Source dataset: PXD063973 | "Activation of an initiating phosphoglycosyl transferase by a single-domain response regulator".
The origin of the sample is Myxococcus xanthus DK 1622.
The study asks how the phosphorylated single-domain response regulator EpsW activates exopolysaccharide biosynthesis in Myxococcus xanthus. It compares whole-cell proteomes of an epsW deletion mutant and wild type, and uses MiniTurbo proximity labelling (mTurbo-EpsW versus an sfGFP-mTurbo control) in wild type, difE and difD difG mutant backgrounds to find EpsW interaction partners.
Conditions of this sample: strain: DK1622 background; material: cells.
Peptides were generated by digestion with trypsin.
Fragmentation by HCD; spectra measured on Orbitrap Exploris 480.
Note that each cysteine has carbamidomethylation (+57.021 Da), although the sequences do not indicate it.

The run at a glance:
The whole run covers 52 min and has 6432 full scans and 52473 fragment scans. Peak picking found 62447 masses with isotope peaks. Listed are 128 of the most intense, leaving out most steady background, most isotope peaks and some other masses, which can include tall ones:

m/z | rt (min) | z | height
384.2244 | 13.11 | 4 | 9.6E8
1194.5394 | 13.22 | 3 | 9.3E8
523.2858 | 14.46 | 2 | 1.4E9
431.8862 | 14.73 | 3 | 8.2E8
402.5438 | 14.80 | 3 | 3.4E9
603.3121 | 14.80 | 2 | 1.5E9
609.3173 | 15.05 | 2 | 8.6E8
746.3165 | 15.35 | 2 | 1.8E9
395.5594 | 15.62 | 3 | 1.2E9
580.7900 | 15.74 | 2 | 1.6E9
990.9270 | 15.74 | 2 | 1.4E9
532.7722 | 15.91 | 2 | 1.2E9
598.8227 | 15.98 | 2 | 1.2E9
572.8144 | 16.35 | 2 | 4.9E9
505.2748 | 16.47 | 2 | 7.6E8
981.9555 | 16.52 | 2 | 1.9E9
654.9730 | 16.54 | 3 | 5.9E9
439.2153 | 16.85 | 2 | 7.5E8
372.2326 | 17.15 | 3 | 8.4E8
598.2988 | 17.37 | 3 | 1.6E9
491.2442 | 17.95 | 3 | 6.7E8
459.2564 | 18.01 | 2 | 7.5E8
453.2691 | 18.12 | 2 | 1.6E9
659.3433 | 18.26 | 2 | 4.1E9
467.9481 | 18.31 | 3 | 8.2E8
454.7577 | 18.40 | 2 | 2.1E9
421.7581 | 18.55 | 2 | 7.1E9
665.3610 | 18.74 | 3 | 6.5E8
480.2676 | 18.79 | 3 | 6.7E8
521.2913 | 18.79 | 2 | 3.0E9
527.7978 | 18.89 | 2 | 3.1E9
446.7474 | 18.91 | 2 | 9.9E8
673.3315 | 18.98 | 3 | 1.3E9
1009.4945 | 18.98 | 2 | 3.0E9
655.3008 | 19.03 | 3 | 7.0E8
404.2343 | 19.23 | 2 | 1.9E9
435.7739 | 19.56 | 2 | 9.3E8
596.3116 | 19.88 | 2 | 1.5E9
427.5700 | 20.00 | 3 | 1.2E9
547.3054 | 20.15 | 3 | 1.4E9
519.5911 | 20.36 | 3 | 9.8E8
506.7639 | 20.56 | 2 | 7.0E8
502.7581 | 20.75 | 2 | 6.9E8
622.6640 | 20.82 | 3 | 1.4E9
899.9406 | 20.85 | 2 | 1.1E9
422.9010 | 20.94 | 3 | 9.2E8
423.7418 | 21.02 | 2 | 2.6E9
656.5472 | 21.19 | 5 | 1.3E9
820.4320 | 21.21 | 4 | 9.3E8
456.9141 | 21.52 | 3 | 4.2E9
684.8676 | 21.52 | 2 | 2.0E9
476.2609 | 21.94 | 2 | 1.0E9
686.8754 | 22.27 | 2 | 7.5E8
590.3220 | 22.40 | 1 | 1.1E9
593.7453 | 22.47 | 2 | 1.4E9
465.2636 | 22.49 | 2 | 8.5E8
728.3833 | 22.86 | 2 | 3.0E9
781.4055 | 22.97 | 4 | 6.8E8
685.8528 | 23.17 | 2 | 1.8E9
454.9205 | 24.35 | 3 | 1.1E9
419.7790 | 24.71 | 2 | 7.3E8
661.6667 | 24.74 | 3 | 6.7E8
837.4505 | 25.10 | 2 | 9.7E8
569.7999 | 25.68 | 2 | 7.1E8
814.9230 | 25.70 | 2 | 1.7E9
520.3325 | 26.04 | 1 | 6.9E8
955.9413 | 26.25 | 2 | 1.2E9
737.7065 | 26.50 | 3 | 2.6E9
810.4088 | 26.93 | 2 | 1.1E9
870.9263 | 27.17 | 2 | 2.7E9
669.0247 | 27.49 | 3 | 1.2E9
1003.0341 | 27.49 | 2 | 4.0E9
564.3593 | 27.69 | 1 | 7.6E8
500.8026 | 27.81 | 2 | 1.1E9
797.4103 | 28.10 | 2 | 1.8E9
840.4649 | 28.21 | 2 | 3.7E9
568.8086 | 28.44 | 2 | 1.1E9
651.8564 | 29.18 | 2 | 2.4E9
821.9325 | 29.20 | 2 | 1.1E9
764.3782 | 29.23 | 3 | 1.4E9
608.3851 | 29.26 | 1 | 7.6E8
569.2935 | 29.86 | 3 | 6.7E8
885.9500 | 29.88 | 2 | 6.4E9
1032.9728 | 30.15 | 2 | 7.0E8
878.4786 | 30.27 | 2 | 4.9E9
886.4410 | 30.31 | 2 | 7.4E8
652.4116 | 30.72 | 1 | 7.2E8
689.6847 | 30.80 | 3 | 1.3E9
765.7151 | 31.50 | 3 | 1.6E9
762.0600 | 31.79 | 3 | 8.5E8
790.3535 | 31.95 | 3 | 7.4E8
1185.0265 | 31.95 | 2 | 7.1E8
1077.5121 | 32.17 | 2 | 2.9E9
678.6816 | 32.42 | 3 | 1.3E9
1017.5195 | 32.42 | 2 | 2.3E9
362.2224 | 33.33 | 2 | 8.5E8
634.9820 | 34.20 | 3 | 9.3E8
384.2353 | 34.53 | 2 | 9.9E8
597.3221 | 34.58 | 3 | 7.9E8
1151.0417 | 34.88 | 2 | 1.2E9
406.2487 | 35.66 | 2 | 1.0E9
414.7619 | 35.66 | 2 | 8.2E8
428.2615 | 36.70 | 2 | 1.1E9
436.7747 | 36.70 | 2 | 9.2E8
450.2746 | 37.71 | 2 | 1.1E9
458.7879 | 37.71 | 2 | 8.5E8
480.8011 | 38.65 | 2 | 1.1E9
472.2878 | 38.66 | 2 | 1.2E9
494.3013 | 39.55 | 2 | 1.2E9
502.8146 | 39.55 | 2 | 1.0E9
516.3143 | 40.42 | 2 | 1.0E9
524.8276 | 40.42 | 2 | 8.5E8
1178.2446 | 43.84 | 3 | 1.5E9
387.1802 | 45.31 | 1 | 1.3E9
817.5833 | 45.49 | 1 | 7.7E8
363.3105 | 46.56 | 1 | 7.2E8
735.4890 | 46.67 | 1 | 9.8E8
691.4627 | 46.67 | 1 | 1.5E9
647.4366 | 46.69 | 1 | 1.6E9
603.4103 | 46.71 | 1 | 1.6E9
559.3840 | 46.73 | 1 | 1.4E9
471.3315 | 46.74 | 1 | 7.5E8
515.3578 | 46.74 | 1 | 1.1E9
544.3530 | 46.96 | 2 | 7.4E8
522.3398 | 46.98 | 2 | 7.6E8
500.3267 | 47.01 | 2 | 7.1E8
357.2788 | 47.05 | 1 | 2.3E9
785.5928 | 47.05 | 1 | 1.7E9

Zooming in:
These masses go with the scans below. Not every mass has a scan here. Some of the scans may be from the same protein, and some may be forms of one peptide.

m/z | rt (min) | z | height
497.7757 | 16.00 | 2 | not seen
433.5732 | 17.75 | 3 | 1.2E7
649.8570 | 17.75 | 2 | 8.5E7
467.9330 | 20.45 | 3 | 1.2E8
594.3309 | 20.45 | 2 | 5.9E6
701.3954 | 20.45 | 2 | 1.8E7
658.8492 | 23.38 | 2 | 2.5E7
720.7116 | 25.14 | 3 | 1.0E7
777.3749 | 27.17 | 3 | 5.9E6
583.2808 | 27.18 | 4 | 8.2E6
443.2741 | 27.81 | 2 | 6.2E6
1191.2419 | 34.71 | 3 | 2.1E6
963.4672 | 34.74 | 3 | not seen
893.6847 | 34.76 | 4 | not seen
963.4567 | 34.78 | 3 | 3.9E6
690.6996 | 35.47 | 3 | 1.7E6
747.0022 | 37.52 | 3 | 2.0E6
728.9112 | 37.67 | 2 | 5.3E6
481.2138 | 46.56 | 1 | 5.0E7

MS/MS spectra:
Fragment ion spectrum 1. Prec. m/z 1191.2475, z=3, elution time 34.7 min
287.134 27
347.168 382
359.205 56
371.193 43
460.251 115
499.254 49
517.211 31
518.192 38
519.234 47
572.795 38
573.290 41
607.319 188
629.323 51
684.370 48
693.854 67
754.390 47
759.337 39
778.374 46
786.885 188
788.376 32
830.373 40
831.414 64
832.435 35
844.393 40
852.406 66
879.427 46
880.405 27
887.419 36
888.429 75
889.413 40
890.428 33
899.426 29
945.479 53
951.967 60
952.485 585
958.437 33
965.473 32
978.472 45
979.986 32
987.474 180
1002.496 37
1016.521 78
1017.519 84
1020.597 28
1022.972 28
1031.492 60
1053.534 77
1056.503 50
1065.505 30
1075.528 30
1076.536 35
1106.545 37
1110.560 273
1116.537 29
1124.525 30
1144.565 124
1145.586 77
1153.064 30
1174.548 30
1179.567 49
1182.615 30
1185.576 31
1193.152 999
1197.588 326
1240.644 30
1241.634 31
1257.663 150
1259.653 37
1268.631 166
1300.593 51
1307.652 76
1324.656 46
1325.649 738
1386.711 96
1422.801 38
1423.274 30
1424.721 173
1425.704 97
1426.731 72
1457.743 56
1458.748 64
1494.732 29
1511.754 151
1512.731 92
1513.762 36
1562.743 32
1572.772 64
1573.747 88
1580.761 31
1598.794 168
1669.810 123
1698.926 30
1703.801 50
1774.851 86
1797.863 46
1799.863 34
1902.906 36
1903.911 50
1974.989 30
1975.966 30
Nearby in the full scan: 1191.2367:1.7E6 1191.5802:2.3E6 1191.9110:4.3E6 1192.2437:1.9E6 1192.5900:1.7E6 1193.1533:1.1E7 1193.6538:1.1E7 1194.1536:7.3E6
Fragment matches:
* 347.168 = y3+
* 460.251 = y4+
* 607.319 = y5+
* 754.390 = y6+
* 952.485 = y8+
* 1053.534 = y9+
* 1110.560 = y10+
* 1197.588 = y11+
* 1268.631 = y12+
* 1325.649 = y13+
* 1424.721 = y14+
* 1511.754 = y15+
* 1598.794 = y16+
* 1669.810 = y17+
* 1797.863 = y18+
* 371.193 = b4+
* 499.254 = b5+
* 684.370 = b7+
* 945.479 = b9+
* 1016.521 = b10+
* 1144.565 = b11+
* 572.795 = b11++
* 1257.663 = b12+
* 629.323 = b12++
* 1386.711 = b13+
* 693.854 = b13++
* 1457.743 = b14+
* 1572.772 = b15+
* 786.885 = b15++
* 1703.801 = b16+
* 852.406 = b16++
* 1774.851 = b17+
* 1902.906 = b18+
* 951.967 = b18++
* 987.474 = b19++
* 1179.567 = y11-H2O+
* 1307.652 = y13-H2O+
* 1494.732 = y15-NH3+
* 1580.761 = y16-H2O+
* 890.428 = y18-H2O++
* 1240.644 = b12-NH3+
* 778.374 = b15-NH3++
* 879.427 = b17-NH3++
* 978.472 = b19-H2O++
* 1065.505 = b21-H2O++
* 1185.576 = precursor-NH3+++
* 287.134 = internal QAS
* 1017.519 = b10+ 13C
* 1458.748 = b14+ 13C
* 1903.911 = b18+ 13C
Sequence: AALDQGKFNAQIEADMAQASSVGASGTPTFFIN[+0.9840]GR (very likely)

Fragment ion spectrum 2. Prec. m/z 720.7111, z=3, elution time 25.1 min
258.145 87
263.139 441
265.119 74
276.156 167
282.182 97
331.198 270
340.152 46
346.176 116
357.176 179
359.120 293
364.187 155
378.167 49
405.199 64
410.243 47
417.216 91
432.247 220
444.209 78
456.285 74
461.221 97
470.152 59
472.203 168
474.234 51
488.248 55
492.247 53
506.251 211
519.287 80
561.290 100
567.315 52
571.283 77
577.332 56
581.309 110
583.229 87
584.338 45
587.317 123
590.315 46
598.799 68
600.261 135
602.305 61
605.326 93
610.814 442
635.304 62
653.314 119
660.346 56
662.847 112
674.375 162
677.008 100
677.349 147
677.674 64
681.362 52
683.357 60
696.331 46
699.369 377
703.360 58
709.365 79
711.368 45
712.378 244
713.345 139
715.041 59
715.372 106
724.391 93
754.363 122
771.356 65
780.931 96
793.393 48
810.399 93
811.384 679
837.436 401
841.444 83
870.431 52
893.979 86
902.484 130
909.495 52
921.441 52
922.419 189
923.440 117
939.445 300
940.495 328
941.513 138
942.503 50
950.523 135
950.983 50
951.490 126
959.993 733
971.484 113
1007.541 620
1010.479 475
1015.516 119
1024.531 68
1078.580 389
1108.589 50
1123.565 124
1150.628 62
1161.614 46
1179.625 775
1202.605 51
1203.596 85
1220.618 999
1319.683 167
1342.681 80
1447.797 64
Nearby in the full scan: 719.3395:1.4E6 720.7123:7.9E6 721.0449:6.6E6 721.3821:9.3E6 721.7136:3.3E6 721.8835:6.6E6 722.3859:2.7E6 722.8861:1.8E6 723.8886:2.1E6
Fragment matches:
* 276.156 = y2+
* 405.199 = y3+
* 506.251 = y4+
* 653.314 = y5+
* 754.363 = y6+
* 811.384 = y7+
* 939.445 = y8+
* 1010.479 = y9+
* 1123.565 = y10+
* 1220.618 = y11+
* 610.814 = y11++
* 1319.683 = y12+
* 660.346 = y12++
* 1447.797 = y13+
* 724.391 = y13++
* 780.931 = y14++
* 902.484 = y16++
* 959.993 = y17++
* 357.176 = b3+
* 600.261 = b5+
* 713.345 = b6+
* 841.444 = b7+
* 519.287 = b9++
* 258.145 = y2-H2O+
* 635.304 = y5-H2O+
* 921.441 = y8-H2O+
* 922.419 = y8-NH3+
* 461.221 = y8-H2O++
* 1202.605 = y11-H2O+
* 1203.596 = y11-NH3+
* 602.305 = y11-NH3++
* 893.979 = y16-NH3++
* 950.983 = y17-H2O++
* 951.490 = y17-NH3++
* 1015.516 = y18-NH3++
* 340.152 = b3-NH3+
* 583.229 = b5-NH3+
* 696.331 = b6-NH3+
* 567.315 = b10-NH3++
* 715.041 = precursor-NH3+++
* 282.182 = internal PLA
* 359.120 = internal DQD
* 378.167 = internal FTE
* 410.243 = internal PLAQ
* 456.285 = internal DIKV
* 472.203 = internal DQDI
* 715.372 = precursor-NH3+++ 13C
Sequence: LQDQDIKVPLAQGTFTEEK (near certain)

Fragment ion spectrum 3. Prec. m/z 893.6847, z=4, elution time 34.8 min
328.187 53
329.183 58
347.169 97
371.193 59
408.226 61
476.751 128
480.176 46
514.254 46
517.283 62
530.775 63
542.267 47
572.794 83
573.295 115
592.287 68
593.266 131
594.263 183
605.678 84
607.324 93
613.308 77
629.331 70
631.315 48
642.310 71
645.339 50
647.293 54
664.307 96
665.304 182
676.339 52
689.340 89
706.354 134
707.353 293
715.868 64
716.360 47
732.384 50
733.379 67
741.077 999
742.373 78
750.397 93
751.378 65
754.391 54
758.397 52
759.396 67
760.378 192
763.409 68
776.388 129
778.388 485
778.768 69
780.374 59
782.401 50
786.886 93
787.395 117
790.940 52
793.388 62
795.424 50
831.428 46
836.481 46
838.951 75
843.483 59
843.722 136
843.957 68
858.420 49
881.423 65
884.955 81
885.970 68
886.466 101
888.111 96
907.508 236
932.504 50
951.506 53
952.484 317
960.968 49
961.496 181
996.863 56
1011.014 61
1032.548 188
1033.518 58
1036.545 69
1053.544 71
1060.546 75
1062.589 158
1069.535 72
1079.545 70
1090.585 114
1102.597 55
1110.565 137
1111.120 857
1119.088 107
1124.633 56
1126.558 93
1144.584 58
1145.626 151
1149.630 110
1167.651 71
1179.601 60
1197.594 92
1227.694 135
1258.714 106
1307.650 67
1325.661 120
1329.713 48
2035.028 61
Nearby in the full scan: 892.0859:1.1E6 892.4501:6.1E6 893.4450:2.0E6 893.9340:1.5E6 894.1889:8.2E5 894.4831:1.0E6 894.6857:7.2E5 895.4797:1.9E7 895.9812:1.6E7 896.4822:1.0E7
Same neutral mass as scan 1, at another charge and at about the same time. Shared peaks include scan 1's y3+, y5+, y6+, y8+, y9+, y10+, y11+ and y13+.
Fragment matches:
* 347.169 = y3+
* 607.324 = y5+
* 754.391 = y6+
* 952.484 = y8+
* 476.751 = y8++
* 1053.544 = y9+
* 1110.565 = y10+
* 1197.594 = y11+
* 1325.661 = y13+
* 371.193 = b4+
* 831.428 = b8+
* 1144.584 = b11+
* 572.794 = b11++
* 629.331 = b12++
* 786.886 = b15++
* 1179.601 = y11-H2O+
* 1307.650 = y13-H2O+
* 1126.558 = b11-H2O+
* 778.388 = b15-NH3++
* 573.295 = b11++ 13C
* 787.395 = b15++ 13C
Sequence: AALDQGKFNAQIEADMAQASSVGASGTPTFFIN[+0.9840]GR (very likely)

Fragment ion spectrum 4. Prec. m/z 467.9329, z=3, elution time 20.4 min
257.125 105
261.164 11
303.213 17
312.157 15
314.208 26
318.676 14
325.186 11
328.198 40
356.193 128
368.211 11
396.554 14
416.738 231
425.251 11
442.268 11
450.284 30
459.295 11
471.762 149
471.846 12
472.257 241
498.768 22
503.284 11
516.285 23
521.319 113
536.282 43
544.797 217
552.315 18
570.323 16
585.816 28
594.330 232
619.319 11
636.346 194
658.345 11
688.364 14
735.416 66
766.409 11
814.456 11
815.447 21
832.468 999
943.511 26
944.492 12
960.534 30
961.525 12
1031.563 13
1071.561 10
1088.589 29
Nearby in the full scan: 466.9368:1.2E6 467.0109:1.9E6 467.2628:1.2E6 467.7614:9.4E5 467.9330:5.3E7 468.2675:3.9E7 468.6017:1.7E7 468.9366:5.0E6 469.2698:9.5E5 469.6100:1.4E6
Fragment matches:
* 303.213 = y2+
* 450.284 = y3+
* 521.319 = y4+
* 261.164 = y4++
* 636.346 = y5+
* 318.676 = y5++
* 735.416 = y6+
* 368.211 = y6++
* 832.468 = y7+
* 416.738 = y7++
* 960.534 = y8+
* 1031.563 = y9+
* 516.285 = y9++
* 1088.589 = y10+
* 544.797 = y10++
* 594.330 = y11++
* 396.554 = y11+++
* 314.208 = b3+
* 442.268 = b5+
* 570.323 = b6+
* 619.319 = y5-NH3+
* 814.456 = y7-H2O+
* 815.447 = y7-NH3+
* 471.762 = y8-H2O++
* 472.257 = y8-NH3++
* 1071.561 = y10-NH3+
* 536.282 = y10-NH3++
* 585.816 = y11-NH3++
* 552.315 = b6-H2O+
* 257.125 = internal GAQ
* 312.157 = internal PVD
* 325.186 = internal QPV
* 356.193 = internal VGAQ
Sequence: TLVGAQPVDAFKR (near certain)

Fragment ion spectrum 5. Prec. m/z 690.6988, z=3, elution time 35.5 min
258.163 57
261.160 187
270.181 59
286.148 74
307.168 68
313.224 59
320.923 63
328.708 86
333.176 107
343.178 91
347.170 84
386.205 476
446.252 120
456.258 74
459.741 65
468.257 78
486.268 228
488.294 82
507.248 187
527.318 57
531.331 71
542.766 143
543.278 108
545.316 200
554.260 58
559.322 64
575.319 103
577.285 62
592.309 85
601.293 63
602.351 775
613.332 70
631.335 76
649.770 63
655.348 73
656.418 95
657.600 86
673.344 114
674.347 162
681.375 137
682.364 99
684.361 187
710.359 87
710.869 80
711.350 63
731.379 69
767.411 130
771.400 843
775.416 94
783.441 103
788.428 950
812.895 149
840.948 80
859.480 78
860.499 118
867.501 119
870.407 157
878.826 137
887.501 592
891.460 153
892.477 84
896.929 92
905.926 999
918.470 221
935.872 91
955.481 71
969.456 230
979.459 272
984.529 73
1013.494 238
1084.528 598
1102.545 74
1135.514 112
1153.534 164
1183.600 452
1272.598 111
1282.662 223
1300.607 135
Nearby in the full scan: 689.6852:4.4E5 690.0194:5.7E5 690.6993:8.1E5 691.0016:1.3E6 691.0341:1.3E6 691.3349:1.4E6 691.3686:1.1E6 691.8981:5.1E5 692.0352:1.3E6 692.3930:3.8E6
Fragment matches:
* 333.176 = y3+
* 602.351 = y6+
* 788.428 = y7+
* 887.501 = y8+
* 613.332 = b5+
* 307.168 = b5++
* 684.361 = b6+
* 783.441 = b7+
* 1013.494 = b9+
* 507.248 = b9++
* 1084.528 = b10+
* 542.766 = b10++
* 1183.600 = b11+
* 592.309 = b11++
* 1282.662 = b12+
* 527.318 = y5-H2O+
* 771.400 = y7-NH3+
* 386.205 = y7-NH3++
* 918.470 = b17-NH3++
* 270.181 = internal AVV
* 343.178 = internal VWG
* 456.258 = internal AVVW
Sequence: KDLQQAVDDAVVWGVLDAK (near certain)

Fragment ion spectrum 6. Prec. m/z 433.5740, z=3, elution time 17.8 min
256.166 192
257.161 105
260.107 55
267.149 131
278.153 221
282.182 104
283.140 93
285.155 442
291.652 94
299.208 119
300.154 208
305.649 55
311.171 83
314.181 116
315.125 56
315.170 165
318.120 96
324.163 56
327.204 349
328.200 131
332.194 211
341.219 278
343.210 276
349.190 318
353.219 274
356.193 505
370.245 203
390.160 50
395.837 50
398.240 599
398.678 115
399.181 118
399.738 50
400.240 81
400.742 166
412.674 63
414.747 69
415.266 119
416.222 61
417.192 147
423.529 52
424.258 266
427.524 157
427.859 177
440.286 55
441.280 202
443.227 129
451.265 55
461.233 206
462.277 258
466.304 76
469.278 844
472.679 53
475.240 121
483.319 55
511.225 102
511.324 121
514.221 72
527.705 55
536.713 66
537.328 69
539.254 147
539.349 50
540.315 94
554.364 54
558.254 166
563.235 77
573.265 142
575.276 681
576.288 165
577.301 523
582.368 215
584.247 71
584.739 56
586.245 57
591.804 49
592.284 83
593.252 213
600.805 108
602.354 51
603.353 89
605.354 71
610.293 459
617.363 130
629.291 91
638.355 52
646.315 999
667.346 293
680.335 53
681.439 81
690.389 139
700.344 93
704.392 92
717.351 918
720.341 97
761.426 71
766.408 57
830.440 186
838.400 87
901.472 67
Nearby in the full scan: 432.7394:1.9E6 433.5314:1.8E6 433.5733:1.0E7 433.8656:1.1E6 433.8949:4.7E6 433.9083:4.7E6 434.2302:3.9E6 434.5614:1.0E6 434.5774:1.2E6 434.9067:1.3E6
Fragment matches:
* 332.194 = y3+
* 461.233 = y4+
* 575.276 = y5+
* 646.315 = y6+
* 717.351 = y7+
* 830.440 = y8+
* 901.472 = y9+
* 256.166 = b3+
* 327.204 = b4+
* 398.240 = b5+
* 469.278 = b6+
* 582.368 = b7+
* 314.181 = y3-H2O+
* 315.170 = y3-NH3+
* 443.227 = y4-H2O+
* 558.254 = y5-NH3+
* 629.291 = y6-NH3+
* 451.265 = b6-H2O+
* 299.208 = a4+
* 370.245 = a5+
* 441.280 = a6+
* 554.364 = a7+
* 285.155 = internal AAAA
Sequence: LAAAAALAANEQGK (near certain)
Looks chimeric with: VSHSQALDIAMK, 3+, precursor 433.90. Ions: y2+ 278.153, y3+ 349.190, y4+ 462.277, b5+ 539.254, y5+ 577.301, b6+ 610.293, y6+ 690.389, y7+ 761.426, b8+ 838.400

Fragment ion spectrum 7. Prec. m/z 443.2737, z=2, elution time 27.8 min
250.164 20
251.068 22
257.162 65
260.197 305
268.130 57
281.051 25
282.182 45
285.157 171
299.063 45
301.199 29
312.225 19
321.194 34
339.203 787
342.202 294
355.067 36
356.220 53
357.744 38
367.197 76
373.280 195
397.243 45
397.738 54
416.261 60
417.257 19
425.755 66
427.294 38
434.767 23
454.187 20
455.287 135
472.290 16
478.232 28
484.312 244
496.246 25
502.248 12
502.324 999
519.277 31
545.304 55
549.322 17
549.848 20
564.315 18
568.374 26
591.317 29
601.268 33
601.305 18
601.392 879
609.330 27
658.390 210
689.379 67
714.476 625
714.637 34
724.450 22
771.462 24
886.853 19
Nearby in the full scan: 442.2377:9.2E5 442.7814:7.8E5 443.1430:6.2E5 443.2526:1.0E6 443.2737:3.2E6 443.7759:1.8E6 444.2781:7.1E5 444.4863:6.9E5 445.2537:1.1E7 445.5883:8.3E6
Fragment matches:
* 260.197 = y2+
* 373.280 = y3+
* 502.324 = y4+
* 601.392 = y5+
* 301.199 = y5++
* 714.476 = y6+
* 357.744 = y6++
* 285.157 = b3+
* 484.312 = y4-H2O+
* 268.130 = b3-NH3+
* 367.197 = b4-NH3+
* 496.246 = b5-NH3+
* 609.330 = b6-NH3+
* 257.162 = a3+
* 342.202 = internal LVE
* 356.220 = internal ELL
* 455.287 = internal LVEL
Sequence: GNLVELLK (near certain)

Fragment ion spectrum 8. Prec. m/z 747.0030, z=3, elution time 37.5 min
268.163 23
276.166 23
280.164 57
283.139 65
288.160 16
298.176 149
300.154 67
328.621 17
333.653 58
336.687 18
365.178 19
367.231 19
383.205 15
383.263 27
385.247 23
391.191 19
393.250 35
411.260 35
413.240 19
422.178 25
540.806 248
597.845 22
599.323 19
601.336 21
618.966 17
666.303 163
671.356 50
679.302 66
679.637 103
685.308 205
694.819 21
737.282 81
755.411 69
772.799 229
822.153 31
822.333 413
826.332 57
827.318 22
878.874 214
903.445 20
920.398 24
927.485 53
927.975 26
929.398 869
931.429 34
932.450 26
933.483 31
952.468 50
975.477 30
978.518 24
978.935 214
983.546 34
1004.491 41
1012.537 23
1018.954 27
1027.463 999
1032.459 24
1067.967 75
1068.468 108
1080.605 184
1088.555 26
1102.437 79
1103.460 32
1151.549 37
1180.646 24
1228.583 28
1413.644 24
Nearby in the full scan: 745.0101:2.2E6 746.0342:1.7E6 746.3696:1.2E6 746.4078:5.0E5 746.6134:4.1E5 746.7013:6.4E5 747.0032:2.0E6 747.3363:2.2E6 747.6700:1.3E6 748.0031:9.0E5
Fragment matches:
* 422.178 = y3+
* 666.303 = y5+
* 333.653 = y5++
* 826.332 = y6+
* 1102.437 = y8+
* 737.282 = y11++
* 772.799 = y12++
* 822.333 = y13++
* 878.874 = y14++
* 929.398 = y15++
* 978.935 = y16++
* 1027.463 = y17++
* 685.308 = y17+++
* 283.139 = b3+
* 920.398 = y15-H2O++
* 1018.954 = y17-NH3++
* 365.178 = b4-NH3+
* 268.163 = internal APV
* 280.164 = internal PVT-H2O
* 298.176 = internal PVT
* 385.247 = internal TIVA
* 411.260 = internal PVTI
Sequence: NAPVTIVAFSDFECPFCSR + a sodium ion in place of a proton (+21.982 Da) (site open) (very likely)

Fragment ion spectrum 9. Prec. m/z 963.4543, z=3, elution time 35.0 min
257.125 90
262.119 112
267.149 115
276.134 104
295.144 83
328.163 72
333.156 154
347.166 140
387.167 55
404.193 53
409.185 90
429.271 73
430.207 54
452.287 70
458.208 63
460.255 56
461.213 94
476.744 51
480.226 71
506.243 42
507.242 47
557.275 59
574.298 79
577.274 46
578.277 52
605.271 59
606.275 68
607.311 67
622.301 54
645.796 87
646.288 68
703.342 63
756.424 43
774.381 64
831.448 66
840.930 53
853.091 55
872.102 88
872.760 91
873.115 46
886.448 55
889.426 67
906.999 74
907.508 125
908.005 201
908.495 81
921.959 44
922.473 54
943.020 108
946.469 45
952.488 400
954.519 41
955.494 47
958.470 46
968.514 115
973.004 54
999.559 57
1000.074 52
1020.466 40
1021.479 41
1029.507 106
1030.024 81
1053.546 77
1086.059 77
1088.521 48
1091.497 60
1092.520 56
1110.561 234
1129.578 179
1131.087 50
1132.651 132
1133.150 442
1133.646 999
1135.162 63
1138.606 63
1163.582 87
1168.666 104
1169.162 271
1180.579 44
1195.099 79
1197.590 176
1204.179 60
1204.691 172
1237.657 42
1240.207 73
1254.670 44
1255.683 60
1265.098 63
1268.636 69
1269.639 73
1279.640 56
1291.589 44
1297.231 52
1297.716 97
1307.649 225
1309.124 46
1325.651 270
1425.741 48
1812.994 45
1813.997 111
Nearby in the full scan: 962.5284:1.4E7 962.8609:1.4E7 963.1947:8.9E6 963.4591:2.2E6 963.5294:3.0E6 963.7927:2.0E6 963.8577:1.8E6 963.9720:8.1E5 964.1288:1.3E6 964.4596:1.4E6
Compared with scan 3, this peptide measures about 683.37 Da lighter. Recurring here: scan 3's y3+, y5+, y8+, y8++, y9+, y10+, y11+ and y13+. Shifted by that mass: scan 3's b11+ to 461.213 (b4+ here).
Fragment matches:
* 347.166 = y3+
* 460.255 = y4+
* 607.311 = y5+
* 952.488 = y8+
* 476.744 = y8++
* 1053.546 = y9+
* 1110.561 = y10+
* 1197.590 = y11+
* 1268.636 = y12+
* 1325.651 = y13+
* 262.119 = b2+
* 333.156 = b3+
* 461.213 = b4+
* 574.298 = b5+
* 703.342 = b6+
* 774.381 = b7+
* 1091.497 = b10+
* 1180.579 = y11-NH3+
* 1307.649 = y13-H2O+
* 557.275 = b5-NH3+
* 1269.639 = y12+ 13C
Sequence: FNAQIEADMAQASSVGASGTPTFFIN[+0.9840]GR (very likely)

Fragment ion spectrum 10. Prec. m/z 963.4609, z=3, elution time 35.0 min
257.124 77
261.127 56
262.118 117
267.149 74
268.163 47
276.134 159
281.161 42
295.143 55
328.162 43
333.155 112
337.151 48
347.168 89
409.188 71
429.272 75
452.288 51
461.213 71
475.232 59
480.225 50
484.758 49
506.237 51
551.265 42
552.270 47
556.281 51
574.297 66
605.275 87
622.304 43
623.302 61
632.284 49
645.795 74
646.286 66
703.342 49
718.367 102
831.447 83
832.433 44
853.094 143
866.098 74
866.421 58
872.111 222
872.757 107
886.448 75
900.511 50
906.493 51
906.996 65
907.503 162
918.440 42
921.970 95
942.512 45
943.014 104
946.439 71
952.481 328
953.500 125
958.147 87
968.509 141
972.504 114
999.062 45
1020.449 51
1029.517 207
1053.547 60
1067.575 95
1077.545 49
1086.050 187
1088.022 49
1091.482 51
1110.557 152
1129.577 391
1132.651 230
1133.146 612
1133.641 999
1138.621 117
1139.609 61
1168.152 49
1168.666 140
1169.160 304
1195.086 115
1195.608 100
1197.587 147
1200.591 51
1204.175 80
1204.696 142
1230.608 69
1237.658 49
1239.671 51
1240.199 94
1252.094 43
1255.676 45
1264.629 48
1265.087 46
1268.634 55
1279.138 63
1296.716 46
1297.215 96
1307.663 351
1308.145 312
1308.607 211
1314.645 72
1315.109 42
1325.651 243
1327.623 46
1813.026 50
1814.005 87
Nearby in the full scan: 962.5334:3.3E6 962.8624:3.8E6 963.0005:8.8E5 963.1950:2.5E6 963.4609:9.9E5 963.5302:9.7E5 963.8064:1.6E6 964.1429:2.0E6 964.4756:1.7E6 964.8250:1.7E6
Same precursor as scan 9 and at about the same time. Shared peaks include scan 9's b10+, y3+, y8+, y9+, y10+, y11+, y12+ and y13+.
Fragment matches:
* 347.168 = y3+
* 952.481 = y8+
* 1053.547 = y9+
* 1110.557 = y10+
* 1197.587 = y11+
* 1268.634 = y12+
* 1325.651 = y13+
* 262.118 = b2+
* 333.155 = b3+
* 461.213 = b4+
* 574.297 = b5+
* 703.342 = b6+
* 1020.449 = b9+
* 1091.482 = b10+
* 1308.607 = y13-NH3+
* 556.281 = b5-H2O+
Sequence: FNAQIEADMAQASSVGASGTPTFFIN[+0.9840]GR (very likely)

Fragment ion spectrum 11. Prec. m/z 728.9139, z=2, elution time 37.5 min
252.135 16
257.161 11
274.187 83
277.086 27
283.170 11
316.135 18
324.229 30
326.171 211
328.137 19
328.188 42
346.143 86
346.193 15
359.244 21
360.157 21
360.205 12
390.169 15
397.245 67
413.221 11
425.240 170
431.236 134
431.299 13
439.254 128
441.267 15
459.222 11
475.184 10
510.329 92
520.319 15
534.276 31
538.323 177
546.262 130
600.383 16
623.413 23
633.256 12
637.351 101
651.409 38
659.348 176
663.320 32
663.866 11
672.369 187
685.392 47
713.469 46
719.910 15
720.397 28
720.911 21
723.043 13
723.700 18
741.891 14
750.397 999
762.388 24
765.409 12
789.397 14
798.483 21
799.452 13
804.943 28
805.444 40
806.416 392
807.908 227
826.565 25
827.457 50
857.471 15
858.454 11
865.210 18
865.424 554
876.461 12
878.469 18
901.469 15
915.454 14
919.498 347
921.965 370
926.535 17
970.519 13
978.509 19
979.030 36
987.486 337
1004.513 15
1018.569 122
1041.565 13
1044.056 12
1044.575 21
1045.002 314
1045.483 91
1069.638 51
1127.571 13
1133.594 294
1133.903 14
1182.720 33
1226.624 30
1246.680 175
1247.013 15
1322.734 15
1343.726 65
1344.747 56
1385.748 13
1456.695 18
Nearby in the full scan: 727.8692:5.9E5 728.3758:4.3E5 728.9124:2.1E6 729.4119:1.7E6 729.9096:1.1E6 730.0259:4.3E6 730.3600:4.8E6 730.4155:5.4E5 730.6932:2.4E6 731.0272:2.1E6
Fragment matches:
* 431.236 = y4+
* 546.262 = y5+
* 659.348 = y6+
* 806.416 = y7+
* 919.498 = y8+
* 1018.569 = y9+
* 1133.594 = y10+
* 1246.680 = y11+
* 1343.726 = y12+
* 672.369 = y12++
* 324.229 = b3+
* 439.254 = b4+
* 538.323 = b5+
* 651.409 = b6+
* 798.483 = b7+
* 510.329 = a5+
* 623.413 = a6+
* 719.910 = precursor-H2O++
* 720.397 = precursor-NH3++
* 326.171 = internal PID
* 328.188 = internal IDV
* 425.240 = internal PIDV
* 441.267 = internal IDVL
* 685.392 = internal PIDVLF
Sequence: IPIDVLFLDAQGR (near certain)

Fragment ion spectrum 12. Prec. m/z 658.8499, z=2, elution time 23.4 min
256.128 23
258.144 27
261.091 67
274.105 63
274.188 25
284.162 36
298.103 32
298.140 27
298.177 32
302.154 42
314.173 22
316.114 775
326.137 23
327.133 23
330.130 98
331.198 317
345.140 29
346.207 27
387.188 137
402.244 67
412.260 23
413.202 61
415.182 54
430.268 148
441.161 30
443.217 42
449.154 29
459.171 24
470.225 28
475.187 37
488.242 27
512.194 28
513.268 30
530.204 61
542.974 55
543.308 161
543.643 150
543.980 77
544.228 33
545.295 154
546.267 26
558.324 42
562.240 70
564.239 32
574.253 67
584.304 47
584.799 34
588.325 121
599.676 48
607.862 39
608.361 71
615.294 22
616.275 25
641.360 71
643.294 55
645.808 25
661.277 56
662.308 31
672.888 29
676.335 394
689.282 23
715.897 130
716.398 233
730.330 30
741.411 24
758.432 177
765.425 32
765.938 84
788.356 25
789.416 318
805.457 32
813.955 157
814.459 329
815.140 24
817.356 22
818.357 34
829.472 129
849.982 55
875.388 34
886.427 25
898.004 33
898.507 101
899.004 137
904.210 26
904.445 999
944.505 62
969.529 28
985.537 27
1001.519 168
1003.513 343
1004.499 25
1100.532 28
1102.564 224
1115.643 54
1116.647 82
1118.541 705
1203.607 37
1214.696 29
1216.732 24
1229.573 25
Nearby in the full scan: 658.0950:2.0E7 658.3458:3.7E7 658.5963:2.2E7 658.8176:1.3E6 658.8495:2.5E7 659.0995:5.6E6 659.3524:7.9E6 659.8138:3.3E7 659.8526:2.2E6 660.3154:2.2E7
Fragment matches:
* 274.188 = y2+
* 402.244 = y3+
* 588.325 = y4+
* 758.432 = y6+
* 829.472 = y7+
* 944.505 = y8+
* 1001.519 = y9+
* 1102.564 = y10+
* 1203.607 = y11+
* 488.242 = b5+
* 741.411 = y6-NH3+
* 298.177 = b3-H2O+
* 470.225 = b5-H2O+
Sequence: LTTGDAVAWQVR (very likely)
Looks chimeric with: AEDVDLMDVSPK, 2+, precursor 659.81. Ions: b3+ 316.114, y3+ 331.198, b4+ 415.182, y4+ 430.268, y5+ 545.295, b6+ 643.294, y6+ 676.335, y7+ 789.416, y8+ 904.445, y9+ 1003.513, y10+ 1118.541

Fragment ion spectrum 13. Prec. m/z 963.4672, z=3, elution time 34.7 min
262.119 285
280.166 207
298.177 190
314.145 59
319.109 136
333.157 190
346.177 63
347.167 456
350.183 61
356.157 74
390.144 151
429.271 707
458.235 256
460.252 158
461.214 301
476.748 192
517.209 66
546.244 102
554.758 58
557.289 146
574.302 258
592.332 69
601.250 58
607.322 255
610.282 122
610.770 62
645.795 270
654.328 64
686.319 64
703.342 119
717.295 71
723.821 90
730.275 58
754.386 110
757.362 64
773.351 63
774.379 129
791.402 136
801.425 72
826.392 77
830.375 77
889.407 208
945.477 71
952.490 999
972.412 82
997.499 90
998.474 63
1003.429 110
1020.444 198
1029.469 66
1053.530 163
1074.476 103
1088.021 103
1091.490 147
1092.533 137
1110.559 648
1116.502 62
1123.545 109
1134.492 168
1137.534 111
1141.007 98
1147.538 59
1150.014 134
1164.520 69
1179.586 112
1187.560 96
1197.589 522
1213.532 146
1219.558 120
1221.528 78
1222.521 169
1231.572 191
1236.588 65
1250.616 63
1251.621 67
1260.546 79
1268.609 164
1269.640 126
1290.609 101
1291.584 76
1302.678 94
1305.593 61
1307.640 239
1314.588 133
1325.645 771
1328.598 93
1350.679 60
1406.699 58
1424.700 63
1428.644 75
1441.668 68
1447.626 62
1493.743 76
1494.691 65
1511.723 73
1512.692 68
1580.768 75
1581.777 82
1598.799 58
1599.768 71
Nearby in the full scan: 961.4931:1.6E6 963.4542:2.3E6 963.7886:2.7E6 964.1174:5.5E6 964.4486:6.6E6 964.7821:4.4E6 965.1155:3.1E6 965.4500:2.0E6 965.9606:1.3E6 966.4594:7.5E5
The same precursor as scan 10 and at about the same time. Recurring here: that scan's b9+, b10+, y3+, y8+, y9+, y10+, y11+ and y13+.
Fragment matches:
* 347.167 = y3+
* 460.252 = y4+
* 607.322 = y5+
* 754.386 = y6+
* 952.490 = y8+
* 476.748 = y8++
* 1053.530 = y9+
* 1110.559 = y10+
* 1197.589 = y11+
* 1325.645 = y13+
* 1424.700 = y14+
* 1598.799 = y16+
* 262.119 = b2+
* 333.157 = b3+
* 461.214 = b4+
* 574.302 = b5+
* 703.342 = b6+
* 774.379 = b7+
* 889.407 = b8+
* 1020.444 = b9+
* 1091.490 = b10+
* 1219.558 = b11+
* 1092.533 = y10-H2O+
* 1179.586 = y11-H2O+
* 1250.616 = y12-H2O+
* 1307.640 = y13-H2O+
* 654.328 = y13-H2O++
* 1406.699 = y14-H2O+
* 1493.743 = y15-H2O+
* 1580.768 = y16-H2O+
* 1581.777 = y16-NH3+
* 1305.593 = y26-NH3++
* 686.319 = b6-NH3+
* 757.362 = b7-NH3+
* 1003.429 = b9-NH3+
* 1447.626 = b14-NH3+
* 314.145 = internal NAQ
* 346.177 = internal PTF
* 1251.621 = y12-H2O+ 13C
Sequence: FNAQIEADMAQASSVGASGTPTFFIN[+0.9840]GR (very likely)

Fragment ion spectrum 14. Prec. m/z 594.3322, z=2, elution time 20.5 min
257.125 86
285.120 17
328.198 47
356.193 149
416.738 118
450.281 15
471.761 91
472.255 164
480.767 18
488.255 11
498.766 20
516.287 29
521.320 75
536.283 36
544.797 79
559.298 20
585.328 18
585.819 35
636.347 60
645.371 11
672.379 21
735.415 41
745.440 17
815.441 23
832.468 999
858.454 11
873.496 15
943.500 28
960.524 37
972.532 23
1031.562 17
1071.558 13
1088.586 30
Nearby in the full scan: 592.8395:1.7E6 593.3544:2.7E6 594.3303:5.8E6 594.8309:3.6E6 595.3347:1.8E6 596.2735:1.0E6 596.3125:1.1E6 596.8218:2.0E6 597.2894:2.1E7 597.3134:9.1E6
Against scan 4, the neutral mass is about 214.13 Da lighter. The two peak together, so the shorter may have broken off the longer in the ion source. Shared peaks include scan 4's y6+, y7+, y7++, y8+, y9+, y9++, y10+ and y10++. Moved by the same mass: scan 4's b6+ to 356.193 (b4+ here).
Fragment matches:
* 450.281 = y3+
* 521.320 = y4+
* 636.347 = y5+
* 735.415 = y6+
* 832.468 = y7+
* 416.738 = y7++
* 960.524 = y8+
* 480.767 = y8++
* 1031.562 = y9+
* 516.287 = y9++
* 1088.586 = y10+
* 544.797 = y10++
* 356.193 = b4+
* 815.441 = y7-NH3+
* 943.500 = y8-NH3+
* 471.761 = y8-H2O++
* 472.255 = y8-NH3++
* 1071.558 = y10-NH3+
* 536.283 = y10-NH3++
* 498.766 = b10-NH3++
* 328.198 = a4+
* 585.328 = precursor-H2O++
* 585.819 = precursor-NH3++
* 257.125 = internal GAQ
Sequence: VGAQPVDAFKR (near certain)

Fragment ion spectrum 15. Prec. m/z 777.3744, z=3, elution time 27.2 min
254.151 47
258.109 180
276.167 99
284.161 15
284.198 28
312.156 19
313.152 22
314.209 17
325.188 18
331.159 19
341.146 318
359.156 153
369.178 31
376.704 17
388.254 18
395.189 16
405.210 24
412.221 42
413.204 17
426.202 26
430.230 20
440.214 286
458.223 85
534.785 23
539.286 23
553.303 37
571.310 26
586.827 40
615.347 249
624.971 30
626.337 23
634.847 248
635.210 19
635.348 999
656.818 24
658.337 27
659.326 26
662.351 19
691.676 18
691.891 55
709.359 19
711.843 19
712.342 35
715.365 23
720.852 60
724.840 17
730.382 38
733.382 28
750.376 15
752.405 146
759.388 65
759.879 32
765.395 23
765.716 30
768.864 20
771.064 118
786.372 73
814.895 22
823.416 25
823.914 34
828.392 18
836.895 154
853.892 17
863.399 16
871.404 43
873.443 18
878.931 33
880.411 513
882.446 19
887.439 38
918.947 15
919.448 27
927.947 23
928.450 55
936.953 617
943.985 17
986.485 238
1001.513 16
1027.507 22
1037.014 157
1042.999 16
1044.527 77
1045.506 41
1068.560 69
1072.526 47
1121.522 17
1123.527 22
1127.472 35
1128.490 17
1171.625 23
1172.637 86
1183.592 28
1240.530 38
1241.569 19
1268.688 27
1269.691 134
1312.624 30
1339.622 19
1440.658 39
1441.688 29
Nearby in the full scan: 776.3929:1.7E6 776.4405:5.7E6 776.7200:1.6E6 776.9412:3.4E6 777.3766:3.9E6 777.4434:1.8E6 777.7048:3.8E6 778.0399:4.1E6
Fragment matches:
* 276.167 = y2+
* 405.210 = y3+
* 615.347 = y5+
* 752.405 = y6+
* 376.704 = y6++
* 1068.560 = y9+
* 534.785 = y9++
* 1183.592 = y10+
* 1312.624 = y11+
* 656.818 = y11++
* 720.852 = y12++
* 786.372 = y13++
* 836.895 = y14++
* 880.411 = y15++
* 936.953 = y16++
* 986.485 = y17++
* 1037.014 = y18++
* 691.676 = y18+++
* 1072.526 = y19++
* 258.109 = b3+
* 359.156 = b4+
* 458.223 = b5+
* 571.310 = b6+
* 658.337 = b7+
* 759.388 = b8+
* 711.843 = y12-H2O++
* 712.342 = y12-NH3++
* 871.404 = y15-H2O++
* 927.947 = y16-H2O++
* 341.146 = b4-H2O+
* 440.214 = b5-H2O+
* 553.303 = b6-H2O+
* 331.159 = a4+
* 430.230 = a5+
* 314.209 = internal TVI
Sequence: DAATVISTMQEDMGKHPIETR (near certain)
Looks chimeric with: VALPPQTLASADALGK, 2+, precursor 776.44. Ions: b3+ 284.198, y4+ 388.254, y12+ 1171.625, y13+ 1268.688

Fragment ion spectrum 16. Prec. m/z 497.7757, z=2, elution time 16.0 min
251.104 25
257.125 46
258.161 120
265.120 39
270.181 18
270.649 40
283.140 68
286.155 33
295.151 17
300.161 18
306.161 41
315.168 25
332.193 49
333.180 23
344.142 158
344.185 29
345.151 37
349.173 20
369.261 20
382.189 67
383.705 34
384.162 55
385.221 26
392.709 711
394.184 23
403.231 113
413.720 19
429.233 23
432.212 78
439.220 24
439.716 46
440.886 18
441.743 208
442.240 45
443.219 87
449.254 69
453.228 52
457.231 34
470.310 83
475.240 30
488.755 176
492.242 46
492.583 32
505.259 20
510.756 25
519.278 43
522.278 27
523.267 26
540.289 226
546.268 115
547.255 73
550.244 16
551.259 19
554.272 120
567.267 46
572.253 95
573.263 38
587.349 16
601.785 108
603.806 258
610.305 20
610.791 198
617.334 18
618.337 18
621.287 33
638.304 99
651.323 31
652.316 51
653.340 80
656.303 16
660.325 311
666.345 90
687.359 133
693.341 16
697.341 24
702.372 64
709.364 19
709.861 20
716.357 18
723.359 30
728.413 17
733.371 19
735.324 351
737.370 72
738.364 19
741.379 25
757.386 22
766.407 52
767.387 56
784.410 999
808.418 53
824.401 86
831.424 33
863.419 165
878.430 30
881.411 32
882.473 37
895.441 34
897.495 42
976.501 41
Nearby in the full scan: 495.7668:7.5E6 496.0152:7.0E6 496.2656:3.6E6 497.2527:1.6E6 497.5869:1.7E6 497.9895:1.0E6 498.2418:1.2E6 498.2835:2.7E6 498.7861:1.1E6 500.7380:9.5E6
Fragment matches:
* 332.193 = y3+
* 403.231 = y4+
* 540.289 = y5+
* 270.649 = y5++
* 687.359 = y6+
* 344.185 = y6++
* 784.410 = y7+
* 392.709 = y7++
* 897.495 = y8+
* 449.254 = y8++
* 315.168 = y3-NH3+
* 385.221 = y4-H2O+
* 523.267 = y5-NH3+
* 767.387 = y7-NH3+
* 831.424 = b8-NH3+
* 257.125 = internal ANA
* 382.189 = internal PFH
* 394.184 = internal HANA
* 453.228 = internal PFHA
* 567.267 = internal PFHAN
* 638.304 = internal PFHANA
Sequence: PLPFHANAK (near certain)

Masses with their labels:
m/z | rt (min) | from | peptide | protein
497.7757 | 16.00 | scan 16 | PLPFHANAK | DSBA-like thioredoxin domain protein (Q1D7G6)
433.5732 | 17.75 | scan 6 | LAAAAALAANEQGK | DSBA-like thioredoxin domain protein (Q1D7G6)
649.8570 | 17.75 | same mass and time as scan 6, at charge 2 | LAAAAALAANEQGK | DSBA-like thioredoxin domain protein (Q1D7G6)
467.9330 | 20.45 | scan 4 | TLVGAQPVDAFKR | DSBA-like thioredoxin domain protein (Q1D7G6)
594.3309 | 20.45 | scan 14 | VGAQPVDAFKR | DSBA-like thioredoxin domain protein (Q1D7G6)
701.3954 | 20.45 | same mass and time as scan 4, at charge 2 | TLVGAQPVDAFKR | DSBA-like thioredoxin domain protein (Q1D7G6)
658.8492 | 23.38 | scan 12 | LTTGDAVAWQVR | Uncharacterized protein (Q1D5E0)
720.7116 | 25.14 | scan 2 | LQDQDIKVPLAQGTFTEEK | Uncharacterized protein (Q1D5E0)
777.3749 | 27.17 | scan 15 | DAATVISTMQEDMGKHPIETR | Uncharacterized protein (Q1D5E0)
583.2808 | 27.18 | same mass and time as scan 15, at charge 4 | DAATVISTMQEDMGKHPIETR | Uncharacterized protein (Q1D5E0)
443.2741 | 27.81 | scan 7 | GNLVELLK | Uncharacterized protein (Q1D5E0)
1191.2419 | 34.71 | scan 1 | AALDQGKFNAQIEADMAQASSVGASGTPTFFIN[+0.9840]GR | DSBA-like thioredoxin domain protein (Q1D7G6)
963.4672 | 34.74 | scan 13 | FNAQIEADMAQASSVGASGTPTFFIN[+0.9840]GR | DSBA-like thioredoxin domain protein (Q1D7G6)
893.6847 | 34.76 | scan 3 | AALDQGKFNAQIEADMAQASSVGASGTPTFFIN[+0.9840]GR | DSBA-like thioredoxin domain protein (Q1D7G6)
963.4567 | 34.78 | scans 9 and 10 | FNAQIEADMAQASSVGASGTPTFFIN[+0.9840]GR | DSBA-like thioredoxin domain protein (Q1D7G6)
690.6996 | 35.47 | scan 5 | KDLQQAVDDAVVWGVLDAK | Uncharacterized protein (Q1D5E0)
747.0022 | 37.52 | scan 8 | NAPVTIVAFSDFECPFCSR with a sodium ion in place of a proton (+21.982 Da); the site is not settled | DSBA-like thioredoxin domain protein (Q1D7G6)
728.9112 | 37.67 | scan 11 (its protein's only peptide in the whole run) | IPIDVLFLDAQGR | DUF192 domain-containing protein (Q1DAP9) (rests on one peptide)
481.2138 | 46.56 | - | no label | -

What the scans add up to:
- Scans 1, 3, 4, 6, 8, 9, 10, 13, 14 and 16: 7 peptides of DSBA-like thioredoxin domain protein (MXAN_3206, Q1D7G6). These scans cover residues 387-405, 429-451 and 487-534 of its 551 residues.
- Scans 2, 5, 7, 12 and 15: 5 peptides of Uncharacterized protein (MXAN_3953, Q1D5E0). These scans cover residues 96-114, 242-253, 475-482 and 602-641 of its 857 residues.